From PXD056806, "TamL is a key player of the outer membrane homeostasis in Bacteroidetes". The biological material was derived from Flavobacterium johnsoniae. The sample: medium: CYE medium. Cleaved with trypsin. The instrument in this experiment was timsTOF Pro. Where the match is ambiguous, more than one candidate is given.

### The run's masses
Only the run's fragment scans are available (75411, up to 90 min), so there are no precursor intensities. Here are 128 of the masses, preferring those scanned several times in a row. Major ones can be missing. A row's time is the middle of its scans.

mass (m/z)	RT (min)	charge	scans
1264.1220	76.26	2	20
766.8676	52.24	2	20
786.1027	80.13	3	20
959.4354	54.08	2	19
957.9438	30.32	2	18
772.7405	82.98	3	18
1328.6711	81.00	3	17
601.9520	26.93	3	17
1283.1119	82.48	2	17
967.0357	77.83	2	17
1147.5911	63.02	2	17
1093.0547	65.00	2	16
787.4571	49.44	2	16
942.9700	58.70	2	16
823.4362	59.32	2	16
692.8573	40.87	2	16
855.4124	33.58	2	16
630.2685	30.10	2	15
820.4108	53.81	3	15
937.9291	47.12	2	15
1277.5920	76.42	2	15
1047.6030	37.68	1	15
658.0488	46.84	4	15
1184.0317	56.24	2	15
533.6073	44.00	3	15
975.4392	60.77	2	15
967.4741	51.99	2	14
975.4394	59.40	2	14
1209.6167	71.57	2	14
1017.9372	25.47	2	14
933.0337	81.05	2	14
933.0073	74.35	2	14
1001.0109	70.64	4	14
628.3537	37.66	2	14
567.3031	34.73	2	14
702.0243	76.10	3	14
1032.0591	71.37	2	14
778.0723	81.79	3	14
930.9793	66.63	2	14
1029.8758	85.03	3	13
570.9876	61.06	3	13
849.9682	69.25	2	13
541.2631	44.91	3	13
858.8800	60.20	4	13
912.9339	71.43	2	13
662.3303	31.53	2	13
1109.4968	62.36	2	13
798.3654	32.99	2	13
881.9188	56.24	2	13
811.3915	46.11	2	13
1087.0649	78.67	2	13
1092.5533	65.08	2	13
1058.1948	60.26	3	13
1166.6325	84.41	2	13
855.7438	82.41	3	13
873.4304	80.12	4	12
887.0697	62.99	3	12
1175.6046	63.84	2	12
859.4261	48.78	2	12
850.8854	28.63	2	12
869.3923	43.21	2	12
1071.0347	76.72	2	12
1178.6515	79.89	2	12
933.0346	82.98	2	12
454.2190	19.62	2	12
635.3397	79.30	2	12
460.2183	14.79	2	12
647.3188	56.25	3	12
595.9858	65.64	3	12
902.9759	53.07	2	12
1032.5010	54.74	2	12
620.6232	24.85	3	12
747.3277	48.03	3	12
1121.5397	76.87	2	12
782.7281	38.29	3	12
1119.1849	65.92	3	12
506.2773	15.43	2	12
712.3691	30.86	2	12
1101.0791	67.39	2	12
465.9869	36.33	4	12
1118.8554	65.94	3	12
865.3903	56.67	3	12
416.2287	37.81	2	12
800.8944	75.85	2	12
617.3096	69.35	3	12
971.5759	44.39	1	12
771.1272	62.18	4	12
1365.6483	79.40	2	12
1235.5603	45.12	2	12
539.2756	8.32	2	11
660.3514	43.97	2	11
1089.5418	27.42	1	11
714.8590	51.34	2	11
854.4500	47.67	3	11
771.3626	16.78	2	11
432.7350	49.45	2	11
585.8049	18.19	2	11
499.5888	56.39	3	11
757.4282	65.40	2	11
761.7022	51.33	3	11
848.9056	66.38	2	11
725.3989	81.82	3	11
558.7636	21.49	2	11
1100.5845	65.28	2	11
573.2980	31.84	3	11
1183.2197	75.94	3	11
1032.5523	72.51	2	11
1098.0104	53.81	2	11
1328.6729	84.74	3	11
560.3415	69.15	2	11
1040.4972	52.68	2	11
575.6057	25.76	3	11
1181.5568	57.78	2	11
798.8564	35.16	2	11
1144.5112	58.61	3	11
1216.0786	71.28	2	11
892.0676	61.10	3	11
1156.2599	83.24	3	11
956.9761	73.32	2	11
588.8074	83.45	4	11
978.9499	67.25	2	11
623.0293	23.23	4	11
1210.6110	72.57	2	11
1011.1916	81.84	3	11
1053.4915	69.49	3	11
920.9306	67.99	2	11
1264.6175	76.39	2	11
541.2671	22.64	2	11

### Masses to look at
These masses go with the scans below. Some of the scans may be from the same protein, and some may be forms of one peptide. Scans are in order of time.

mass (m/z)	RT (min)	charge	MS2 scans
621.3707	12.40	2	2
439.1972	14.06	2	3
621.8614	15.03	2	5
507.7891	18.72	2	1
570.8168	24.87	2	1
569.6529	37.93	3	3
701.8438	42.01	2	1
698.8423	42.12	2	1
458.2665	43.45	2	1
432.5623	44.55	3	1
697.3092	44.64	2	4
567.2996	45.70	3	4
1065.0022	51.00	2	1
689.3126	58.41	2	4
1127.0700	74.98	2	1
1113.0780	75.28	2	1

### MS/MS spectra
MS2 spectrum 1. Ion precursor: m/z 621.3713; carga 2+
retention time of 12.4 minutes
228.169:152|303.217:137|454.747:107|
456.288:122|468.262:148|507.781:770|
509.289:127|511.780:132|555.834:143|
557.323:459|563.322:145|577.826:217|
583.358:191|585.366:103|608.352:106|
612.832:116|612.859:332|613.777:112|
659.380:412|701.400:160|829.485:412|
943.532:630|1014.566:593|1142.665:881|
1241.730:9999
Peak annotations: 303.22 is y2 +RK, 659.38 is y5 +ELN, 829.49 is y7 +GI, 943.53 is y8 +N, 1014.57 is y9 +A, 507.78 is y9^2+, 1142.67 is y10 +K, 228.17 is b2 +VK, 583.36 is b6, 563.32 is y10-NH3^2+, 612.86 is parent-NH3^2+, 1241.73 is parent
ID: VKANGIELNRK, probability 0.99
Source protein: Large ribosomal subunit protein bL20 (rplT, A5FP04)

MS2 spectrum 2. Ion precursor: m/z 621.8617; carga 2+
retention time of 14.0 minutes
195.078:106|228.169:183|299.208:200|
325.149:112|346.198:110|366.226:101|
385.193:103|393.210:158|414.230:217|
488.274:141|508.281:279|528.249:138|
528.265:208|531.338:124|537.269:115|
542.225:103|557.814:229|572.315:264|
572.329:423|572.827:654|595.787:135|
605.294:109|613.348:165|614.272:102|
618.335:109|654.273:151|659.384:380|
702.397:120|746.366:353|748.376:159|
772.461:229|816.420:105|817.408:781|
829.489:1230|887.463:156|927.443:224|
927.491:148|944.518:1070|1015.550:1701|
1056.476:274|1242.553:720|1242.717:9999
Compared with scan 1, the neutral mass is about 0.98 Da heavier. The peaks in common include that scan's b2, y5 and y7. Moved by the same mass, divided by the ion's charge: that scan's y8 to 944.52, y9 to 1015.55, y9^2+ to 508.28.
Peak annotations: 659.38 is y5, 772.46 is y6 +I, 829.49 is y7 +G, 944.52 is y8 +N[Deamidated], 1015.55 is y9 +A, 508.28 is y9^2+, 572.33 is y10^2+ +K, 228.17 is b2 +VK, 299.21 is b3 +A, 414.23 is b4 +N[Deamidated], 927.49 is y8-NH3, 613.35 is parent-NH3^2+, 1242.72 is parent
ID: VKAN[Deamidated]GIELNRK, probability 0.99
Source protein: Large ribosomal subunit protein bL20 (rplT, A5FP04)

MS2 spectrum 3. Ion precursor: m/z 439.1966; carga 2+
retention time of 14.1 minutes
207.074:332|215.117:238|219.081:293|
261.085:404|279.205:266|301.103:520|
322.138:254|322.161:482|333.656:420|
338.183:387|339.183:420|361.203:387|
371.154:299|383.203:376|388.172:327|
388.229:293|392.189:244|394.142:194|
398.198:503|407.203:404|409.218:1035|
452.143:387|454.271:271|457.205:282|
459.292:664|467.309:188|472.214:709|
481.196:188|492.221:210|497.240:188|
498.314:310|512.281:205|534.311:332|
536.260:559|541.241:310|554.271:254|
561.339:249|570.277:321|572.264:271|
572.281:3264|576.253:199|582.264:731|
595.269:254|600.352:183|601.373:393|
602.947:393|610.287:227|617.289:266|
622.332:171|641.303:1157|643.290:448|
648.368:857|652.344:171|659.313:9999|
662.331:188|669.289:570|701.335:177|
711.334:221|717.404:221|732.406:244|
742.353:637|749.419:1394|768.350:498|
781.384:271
Peak annotations: 338.18 is y2 +YR, 409.22 is y3 +A, 572.28 is y4 +Y, 659.31 is y5 +S, 219.08 is b2 +AM[Oxidation], 392.19 is y3-NH3, 554.27 is y4-H2O, 641.30 is y5-H2O, 742.35 is y6-CH4SO, 322.14 is SYA internal
ID: AM[Oxidation]SYAYR, probability 0.99
Source protein: Large ribosomal subunit protein bL20 (rplT, A5FP04)

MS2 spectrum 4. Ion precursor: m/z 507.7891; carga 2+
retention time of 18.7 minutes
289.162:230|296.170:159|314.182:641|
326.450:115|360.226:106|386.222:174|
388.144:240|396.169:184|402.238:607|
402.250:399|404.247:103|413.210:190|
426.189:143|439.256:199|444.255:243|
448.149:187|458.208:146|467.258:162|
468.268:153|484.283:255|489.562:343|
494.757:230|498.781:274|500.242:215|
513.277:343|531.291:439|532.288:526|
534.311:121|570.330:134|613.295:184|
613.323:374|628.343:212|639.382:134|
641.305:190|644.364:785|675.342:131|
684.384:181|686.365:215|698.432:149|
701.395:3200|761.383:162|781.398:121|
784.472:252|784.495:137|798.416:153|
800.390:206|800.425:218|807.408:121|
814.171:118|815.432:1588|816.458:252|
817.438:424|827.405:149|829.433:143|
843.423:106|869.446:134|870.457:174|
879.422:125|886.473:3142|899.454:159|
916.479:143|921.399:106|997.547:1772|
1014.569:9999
Peak annotations: 289.16 is y2 +NR, 402.25 is y3 +L, 531.29 is y4 +E, 644.36 is y5 +I, 701.40 is y6 +G, 815.43 is y7 +N, 886.47 is y8 +A, 314.18 is b3 +KAN, 484.28 is b5 +GI, 613.32 is b6 +E, 513.28 is y4-H2O, 798.42 is y7-NH3, 869.45 is y8-NH3, 296.17 is b3-H2O, 467.26 is b5-NH3, 498.78 is parent-H2O^2+, 1014.57 is parent
ID: KANGIELNR, probability 0.99
Source protein: Large ribosomal subunit protein bL20 (rplT, A5FP04)

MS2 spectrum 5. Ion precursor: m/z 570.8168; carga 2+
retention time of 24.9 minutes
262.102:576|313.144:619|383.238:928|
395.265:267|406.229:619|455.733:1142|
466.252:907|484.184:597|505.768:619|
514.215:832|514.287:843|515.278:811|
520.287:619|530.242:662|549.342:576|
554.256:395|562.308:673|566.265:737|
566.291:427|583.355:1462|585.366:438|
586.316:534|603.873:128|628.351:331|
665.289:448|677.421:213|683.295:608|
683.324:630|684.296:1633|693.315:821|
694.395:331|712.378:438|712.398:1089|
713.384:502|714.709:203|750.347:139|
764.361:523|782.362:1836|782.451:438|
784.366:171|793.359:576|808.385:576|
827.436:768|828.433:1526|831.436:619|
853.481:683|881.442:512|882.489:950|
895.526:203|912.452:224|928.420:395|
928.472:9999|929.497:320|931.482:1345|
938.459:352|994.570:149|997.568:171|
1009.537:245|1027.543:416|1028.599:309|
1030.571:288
Peak annotations: 383.24 is y3 +HVK, 583.36 is y5 +SL, 712.40 is y6 +E, 928.47 is y8 +TD, 1027.54 is y9 +V, 694.40 is y6-H2O, 455.73 is y8-H2O^2+, 1009.54 is y9-H2O, 562.31 is parent-NH3^2+
ID: IVTDESLHVK, probability 0.99
Source protein: Candidate beta-glycosyltransferase Glycosyltransferase family 2 (Fjoh_0448, A5FMT3)

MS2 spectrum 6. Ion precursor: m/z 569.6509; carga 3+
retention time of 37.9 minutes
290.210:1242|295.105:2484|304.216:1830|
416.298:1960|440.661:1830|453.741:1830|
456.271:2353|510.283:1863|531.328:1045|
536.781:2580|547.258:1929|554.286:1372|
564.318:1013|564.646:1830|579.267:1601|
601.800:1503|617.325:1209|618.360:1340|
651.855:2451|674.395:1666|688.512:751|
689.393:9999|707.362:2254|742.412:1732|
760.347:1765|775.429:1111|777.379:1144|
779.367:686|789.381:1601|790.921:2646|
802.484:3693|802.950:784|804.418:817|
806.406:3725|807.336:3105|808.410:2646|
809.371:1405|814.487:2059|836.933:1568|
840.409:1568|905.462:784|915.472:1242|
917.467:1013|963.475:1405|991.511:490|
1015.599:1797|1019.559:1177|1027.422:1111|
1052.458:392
Peak annotations: 416.30 is y3 +IRK, 531.33 is y4 +D, 618.36 is y5 +S, 689.39 is y6 +A, 802.48 is y7 +I, 1015.60 is y9 +NV, 651.86 is y12^2+ +GTE, 806.41 is b7, 905.46 is b8 +V, 789.38 is b7-NH3, 536.78 is b10-NH3^2+
ID: KLYGTENVIASDIRK, probability 0.99
Source protein: Nucleoside-diphosphate-sugar epimerase (SAMN05444388_101748, A0A1M5H8S7)

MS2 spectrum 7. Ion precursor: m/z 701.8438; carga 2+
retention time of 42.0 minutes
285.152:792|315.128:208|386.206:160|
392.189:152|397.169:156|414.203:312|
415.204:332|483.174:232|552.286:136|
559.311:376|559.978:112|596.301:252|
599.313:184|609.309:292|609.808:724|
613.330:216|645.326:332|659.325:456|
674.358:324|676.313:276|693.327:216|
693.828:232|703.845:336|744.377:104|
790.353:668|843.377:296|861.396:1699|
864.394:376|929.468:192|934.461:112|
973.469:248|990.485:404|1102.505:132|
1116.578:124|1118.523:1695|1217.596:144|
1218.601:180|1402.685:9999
Peak annotations: 659.33 is y5, 790.35 is y6 +M, 861.40 is y7 +A, 1118.52 is y9 +EK, 1217.60 is y10 +V, 609.31 is y10^2+, 285.15 is b3 +NAV, 414.20 is b4 +E, 613.33 is b6 +KA, 744.38 is b7 +M, 392.19 is y3-NH3, 843.38 is y7-H2O, 397.17 is b4-NH3, 596.30 is b6-NH3, 386.21 is a4, 693.33 is parent-NH3^2+, 1402.69 is parent, 693.83 is parent-NH3^2+ iso1, 1218.60 is y10 iso1
ID: NAVEKAMSYAYR, probability 0.99
Source protein: Large ribosomal subunit protein bL20 (rplT, A5FP04)

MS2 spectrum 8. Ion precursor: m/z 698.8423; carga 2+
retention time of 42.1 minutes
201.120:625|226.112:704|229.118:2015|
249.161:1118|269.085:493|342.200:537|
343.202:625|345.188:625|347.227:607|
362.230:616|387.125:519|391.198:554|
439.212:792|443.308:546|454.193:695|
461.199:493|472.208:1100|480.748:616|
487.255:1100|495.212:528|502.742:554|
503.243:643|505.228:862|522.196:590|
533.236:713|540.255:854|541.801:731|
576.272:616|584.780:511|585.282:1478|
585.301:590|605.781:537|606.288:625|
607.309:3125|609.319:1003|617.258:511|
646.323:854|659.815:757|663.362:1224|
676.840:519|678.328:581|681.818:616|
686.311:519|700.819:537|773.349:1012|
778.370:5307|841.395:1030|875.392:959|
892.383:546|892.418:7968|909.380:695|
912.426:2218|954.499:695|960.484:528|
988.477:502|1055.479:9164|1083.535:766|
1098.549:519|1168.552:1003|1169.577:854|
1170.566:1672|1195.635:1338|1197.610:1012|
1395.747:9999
Peak annotations: 439.21 is y3 +YEK, 607.31 is y5 +PA, 778.37 is y7 +GN, 892.42 is y8 +N, 1055.48 is y9 +Y, 1168.55 is y10 +L, 584.78 is y10^2+, 229.12 is b2 +DI, 342.20 is b3 +L, 875.39 is y8-NH3, 576.27 is y10-NH3^2+, 487.26 is b4-H2O, 773.35 is b7-NH3, 201.12 is a2, 391.20 is LYN internal, 461.20 is PAYE internal
ID: DILYNGNPAYEK, probability 0.99
Source protein: Protein nucleotidyltransferase YdiU (ydiU, A5FG48)

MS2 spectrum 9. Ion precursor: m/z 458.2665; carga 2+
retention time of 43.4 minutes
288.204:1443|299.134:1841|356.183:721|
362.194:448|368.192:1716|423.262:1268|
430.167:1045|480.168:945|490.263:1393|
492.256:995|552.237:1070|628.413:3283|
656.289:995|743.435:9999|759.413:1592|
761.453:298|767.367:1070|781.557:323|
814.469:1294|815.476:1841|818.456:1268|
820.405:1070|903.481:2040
Peak annotations: 288.20 is y2 +LR, 628.41 is y6, 743.44 is y7 +D, 814.47 is y8 +A
ID: TADGLAVLR, probability 0.99
Source protein: Protein nucleotidyltransferase YdiU (ydiU, A5FG48)

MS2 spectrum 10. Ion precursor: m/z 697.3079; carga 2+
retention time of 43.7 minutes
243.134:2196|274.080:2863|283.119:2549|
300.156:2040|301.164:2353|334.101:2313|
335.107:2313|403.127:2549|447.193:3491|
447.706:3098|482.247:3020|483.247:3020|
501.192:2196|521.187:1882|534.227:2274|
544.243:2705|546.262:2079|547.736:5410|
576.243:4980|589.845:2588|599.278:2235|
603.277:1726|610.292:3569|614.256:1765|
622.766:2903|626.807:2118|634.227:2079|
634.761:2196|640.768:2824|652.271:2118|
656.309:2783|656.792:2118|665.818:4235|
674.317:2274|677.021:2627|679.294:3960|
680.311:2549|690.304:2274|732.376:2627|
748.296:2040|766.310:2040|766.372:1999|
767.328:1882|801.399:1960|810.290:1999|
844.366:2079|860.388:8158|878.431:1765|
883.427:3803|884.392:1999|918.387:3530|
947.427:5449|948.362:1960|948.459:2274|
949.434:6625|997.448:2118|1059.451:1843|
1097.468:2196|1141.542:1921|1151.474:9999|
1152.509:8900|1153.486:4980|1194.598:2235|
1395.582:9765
Peak annotations: 482.25 is y4, 610.29 is y5 +Q, 860.39 is y7 +YS, 947.43 is y8 +S, 547.74 is y9^2+ +M[Oxidation], 1151.47 is y10 +G, 576.24 is y10^2+, 640.77 is y11^2+ +E, 243.13 is b2 +LE, 300.16 is b3 +G, 447.19 is b4 +M[Oxidation], 534.23 is b5 +S, 1059.45 is b9, 680.31 is y6-NH3, 544.24 is y10-CH4SO^2+, 766.31 is b7-H2O
ID: LEGM[Oxidation]SYSQFMGK, probability 0.99
Source protein: Large ribosomal subunit protein bL20 (rplT, A5FP04)

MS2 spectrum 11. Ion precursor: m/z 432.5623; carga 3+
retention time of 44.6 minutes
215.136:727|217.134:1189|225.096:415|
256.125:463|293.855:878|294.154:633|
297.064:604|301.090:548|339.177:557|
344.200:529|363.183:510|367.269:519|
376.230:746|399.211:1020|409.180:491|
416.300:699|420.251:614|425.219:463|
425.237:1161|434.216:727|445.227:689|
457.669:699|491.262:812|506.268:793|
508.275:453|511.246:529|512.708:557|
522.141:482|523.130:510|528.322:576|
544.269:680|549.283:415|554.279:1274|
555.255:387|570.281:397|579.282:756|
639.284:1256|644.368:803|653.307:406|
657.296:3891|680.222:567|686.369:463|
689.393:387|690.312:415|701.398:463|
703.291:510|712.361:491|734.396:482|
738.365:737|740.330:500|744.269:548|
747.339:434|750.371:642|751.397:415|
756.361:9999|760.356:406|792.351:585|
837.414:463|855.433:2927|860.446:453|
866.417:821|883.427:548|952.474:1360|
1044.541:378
Peak annotations: 399.21 is y3 +SHR, 657.30 is y5 +EE, 756.36 is y6 +V, 855.43 is y7 +V, 952.47 is y8 +P, 344.20 is b3 +MLV, 639.28 is y5-H2O, 837.41 is y7-H2O, 217.13 is a2, 225.10 is SH internal, 425.24 is PVVE internal, 554.28 is PVVEE internal
ID: MLVPVVEESHR, probability 0.99
Source protein: Transporter, CPA2 family (SAMN05444388_11199, A0A1M5TER6)

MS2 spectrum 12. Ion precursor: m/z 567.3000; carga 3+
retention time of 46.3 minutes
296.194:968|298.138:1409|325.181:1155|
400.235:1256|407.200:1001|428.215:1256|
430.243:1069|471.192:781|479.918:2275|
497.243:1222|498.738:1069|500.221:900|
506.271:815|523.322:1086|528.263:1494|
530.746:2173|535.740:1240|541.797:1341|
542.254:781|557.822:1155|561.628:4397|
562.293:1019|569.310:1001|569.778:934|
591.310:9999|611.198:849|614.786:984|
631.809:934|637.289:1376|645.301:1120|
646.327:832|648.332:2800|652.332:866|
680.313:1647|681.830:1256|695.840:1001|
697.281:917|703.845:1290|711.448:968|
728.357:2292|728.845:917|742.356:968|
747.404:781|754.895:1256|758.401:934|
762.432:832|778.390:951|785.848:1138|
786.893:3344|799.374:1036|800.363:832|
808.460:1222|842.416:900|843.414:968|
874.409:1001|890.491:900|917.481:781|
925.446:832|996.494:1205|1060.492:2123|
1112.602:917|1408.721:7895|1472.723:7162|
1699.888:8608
Peak annotations: 591.31 is y5, 842.42 is y7 +NH, 1060.49 is y9 +AM[Oxidation], 530.75 is y9^2+, 680.31 is y12^2+ +ADL, 1472.72 is y13 +L, 711.45 is b7, 703.85 is b13^2+, 925.45 is y8-CH4SO, 996.49 is y9-CH4SO, 1408.72 is y13-CH4SO, 728.36 is y13-NH3^2+, 561.63 is parent-NH3^3+, 1699.89 is parent, 298.14 is PEA internal, 843.41 is y7 iso1
ID: KVLADLAM[Oxidation]NHPEAFK, probability 0.99
Source protein: Large ribosomal subunit protein bL20 (rplT, A5FP04)

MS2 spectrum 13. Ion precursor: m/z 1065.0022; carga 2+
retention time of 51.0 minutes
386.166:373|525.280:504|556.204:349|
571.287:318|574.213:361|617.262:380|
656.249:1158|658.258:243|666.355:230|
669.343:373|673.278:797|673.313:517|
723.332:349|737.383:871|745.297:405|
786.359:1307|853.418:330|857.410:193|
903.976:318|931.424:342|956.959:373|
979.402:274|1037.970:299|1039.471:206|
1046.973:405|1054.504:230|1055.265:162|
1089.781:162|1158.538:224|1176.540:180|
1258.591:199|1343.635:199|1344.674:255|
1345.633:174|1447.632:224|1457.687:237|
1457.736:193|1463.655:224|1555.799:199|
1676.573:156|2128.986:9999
Peak annotations: 666.36 is y6, 737.38 is y7 +A, 1054.50 is y10 +TTD, 1343.64 is y13 +STT, 1555.80 is y15 +VI, 956.96 is y19^2+, 574.21 is b6, 673.28 is b7 +V, 786.36 is b8 +I, 1176.54 is b12, 1463.66 is b15 +TDA, 556.20 is b6-H2O, 656.25 is b7-NH3, 1158.54 is b12-H2O, 2128.99 is parent, 386.17 is DGNV internal
ID: TDADGNVISTTTTDAPTSFSK, probability 0.40; alternatively something else, probability 0.60

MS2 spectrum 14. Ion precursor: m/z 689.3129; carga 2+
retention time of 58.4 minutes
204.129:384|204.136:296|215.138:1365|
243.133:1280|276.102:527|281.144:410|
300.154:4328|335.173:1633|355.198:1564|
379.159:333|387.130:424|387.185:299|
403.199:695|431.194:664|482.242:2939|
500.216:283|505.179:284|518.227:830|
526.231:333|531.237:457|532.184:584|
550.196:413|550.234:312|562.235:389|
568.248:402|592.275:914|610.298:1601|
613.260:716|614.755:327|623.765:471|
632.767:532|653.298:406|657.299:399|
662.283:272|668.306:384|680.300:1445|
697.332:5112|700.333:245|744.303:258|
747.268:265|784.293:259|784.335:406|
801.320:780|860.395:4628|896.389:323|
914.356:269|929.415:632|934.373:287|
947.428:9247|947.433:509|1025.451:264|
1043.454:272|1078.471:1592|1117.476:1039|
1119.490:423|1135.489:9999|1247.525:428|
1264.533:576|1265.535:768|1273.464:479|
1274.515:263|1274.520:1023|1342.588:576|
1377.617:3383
Against scan 10, the neutral mass is about 15.99 Da lighter. The peaks in common include that scan's b2, b3, y4, y5, y7 and y8. Shifted by that mass, divided by the ion's charge: that scan's b4 to 431.19, b5 to 518.23, b9 to 1043.45, y10 to 1135.49, y10^2+ to 568.25.
Peak annotations: 204.14 is y2 +GK, 335.17 is y3 +M, 482.24 is y4 +F, 610.30 is y5 +Q, 697.33 is y6 +S, 860.40 is y7 +Y, 947.43 is y8 +S, 1078.47 is y9 +M, 1135.49 is y10 +G, 568.25 is y10^2+, 1264.53 is y11 +E, 632.77 is y11^2+, 243.13 is b2 +LE, 300.15 is b3 +G, 431.19 is b4 +M, 518.23 is b5 +S, 896.39 is b8 +YSQ, 1043.45 is b9 +F, 929.42 is y8-H2O, 1117.48 is y10-H2O, 623.77 is y11-H2O^2+, 500.22 is b5-H2O, 215.14 is a2, 403.20 is a4, 680.30 is parent-H2O^2+, 1377.62 is parent, 276.10 is GMS internal, 379.16 is YSQ internal, 526.23 is YSQF internal, 1265.54 is y11 iso1
ID: LEGMSYSQFMGK, probability 0.99
Source protein: Large ribosomal subunit protein bL20 (rplT, A5FP04)

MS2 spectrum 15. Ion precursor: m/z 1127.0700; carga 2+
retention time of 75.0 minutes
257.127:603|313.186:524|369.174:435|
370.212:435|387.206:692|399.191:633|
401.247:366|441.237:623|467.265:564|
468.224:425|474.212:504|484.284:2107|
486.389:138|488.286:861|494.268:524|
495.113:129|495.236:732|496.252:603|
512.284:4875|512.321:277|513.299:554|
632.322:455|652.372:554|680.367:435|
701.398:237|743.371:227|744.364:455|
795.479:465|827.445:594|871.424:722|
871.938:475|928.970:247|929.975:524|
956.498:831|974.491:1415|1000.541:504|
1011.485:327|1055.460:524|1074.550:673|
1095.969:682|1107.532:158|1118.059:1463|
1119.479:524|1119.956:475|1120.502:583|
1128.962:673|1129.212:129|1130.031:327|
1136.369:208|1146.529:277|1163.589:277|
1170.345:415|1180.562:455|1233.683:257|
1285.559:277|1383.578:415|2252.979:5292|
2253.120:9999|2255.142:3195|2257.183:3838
Peak annotations: 632.32 is y6, 871.42 is y17^2+, 399.19 is b5, 512.28 is b6 +I, 680.37 is b8 +PA, 827.45 is b9 +F, 974.49 is b10 +F, 494.27 is b6-H2O, 956.50 is b10-H2O, 484.28 is a6, 652.37 is a8, 1118.06 is parent-H2O^2+, 2253.12 is parent
ID: AAQAGIPAFFTPAGYGTEVAEGK, probability 0.90
Source protein: 3-oxoacid CoA-transferase subunit A (atoD, Q8KRN8)

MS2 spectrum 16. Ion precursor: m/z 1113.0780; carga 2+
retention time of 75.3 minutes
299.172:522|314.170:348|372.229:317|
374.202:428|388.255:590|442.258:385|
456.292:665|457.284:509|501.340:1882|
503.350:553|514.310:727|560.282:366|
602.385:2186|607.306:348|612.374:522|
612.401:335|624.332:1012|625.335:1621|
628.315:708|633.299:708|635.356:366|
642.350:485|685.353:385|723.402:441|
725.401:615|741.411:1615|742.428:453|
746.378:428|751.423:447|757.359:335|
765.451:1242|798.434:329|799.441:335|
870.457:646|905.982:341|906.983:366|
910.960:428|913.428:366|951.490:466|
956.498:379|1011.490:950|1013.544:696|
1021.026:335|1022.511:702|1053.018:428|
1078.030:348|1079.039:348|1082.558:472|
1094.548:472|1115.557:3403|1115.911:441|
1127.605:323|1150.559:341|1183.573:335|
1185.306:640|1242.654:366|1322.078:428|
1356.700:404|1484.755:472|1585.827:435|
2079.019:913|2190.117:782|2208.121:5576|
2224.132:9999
Peak annotations: 388.26 is y3 +QLK, 501.34 is y4 +L, 602.39 is y5 +T, 765.45 is y6 +Y, 1127.61 is y9 +NTF, 1484.76 is y12 +ENN, 1021.03 is y17^2+, 299.17 is b3 +AIN, 642.35 is b6 +LTE, 741.41 is b7 +V, 870.46 is b8 +E, 2079.02 is b18, 624.33 is b6-H2O, 723.40 is b7-H2O
ID: AINLTEVENNNTFYTLQLK, probability 0.99
Source protein: Protein nucleotidyltransferase YdiU (ydiU, A5FG48)

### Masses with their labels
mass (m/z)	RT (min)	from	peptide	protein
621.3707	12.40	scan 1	VKANGIELNRK	rplT
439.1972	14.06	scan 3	AM[Oxidation]SYAYR	rplT
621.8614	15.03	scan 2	VKAN[Deamidated]GIELNRK	rplT
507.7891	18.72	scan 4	KANGIELNR	rplT
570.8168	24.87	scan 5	IVTDESLHVK	Candidate beta-glycosyltransferase Glycosyltransferase family 2 (A5FMT3)
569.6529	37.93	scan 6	KLYGTENVIASDIRK	Nucleoside-diphosphate-sugar epimerase (A0A1M5H8S7)
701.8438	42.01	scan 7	NAVEKAMSYAYR	rplT
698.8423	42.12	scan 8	DILYNGNPAYEK	ydiU
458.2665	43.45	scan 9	TADGLAVLR	ydiU
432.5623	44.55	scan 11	MLVPVVEESHR	Transporter, CPA2 family (A0A1M5TER6)
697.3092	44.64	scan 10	LEGM[Oxidation]SYSQFMGK	rplT
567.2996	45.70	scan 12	KVLADLAM[Oxidation]NHPEAFK	rplT
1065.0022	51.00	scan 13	TDADGNVISTTTTDAPTSFSK (only a guess)	-
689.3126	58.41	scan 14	LEGMSYSQFMGK	rplT
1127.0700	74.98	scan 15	AAQAGIPAFFTPAGYGTEVAEGK	atoD
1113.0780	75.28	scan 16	AINLTEVENNNTFYTLQLK	ydiU

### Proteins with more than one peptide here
- Scans 1, 2, 3, 4, 7, 10, 12 and 14: 6 peptides of Large ribosomal subunit protein bL20 (rplT, A5FP04). These scans cover residues 37-48 and 71-107 of its 114 residues.
- Scans 8, 9 and 16: 3 peptides of Protein nucleotidyltransferase YdiU (ydiU, A5FG48). These scans cover residues 105-123, 133-141 and 176-187 of its 522 residues.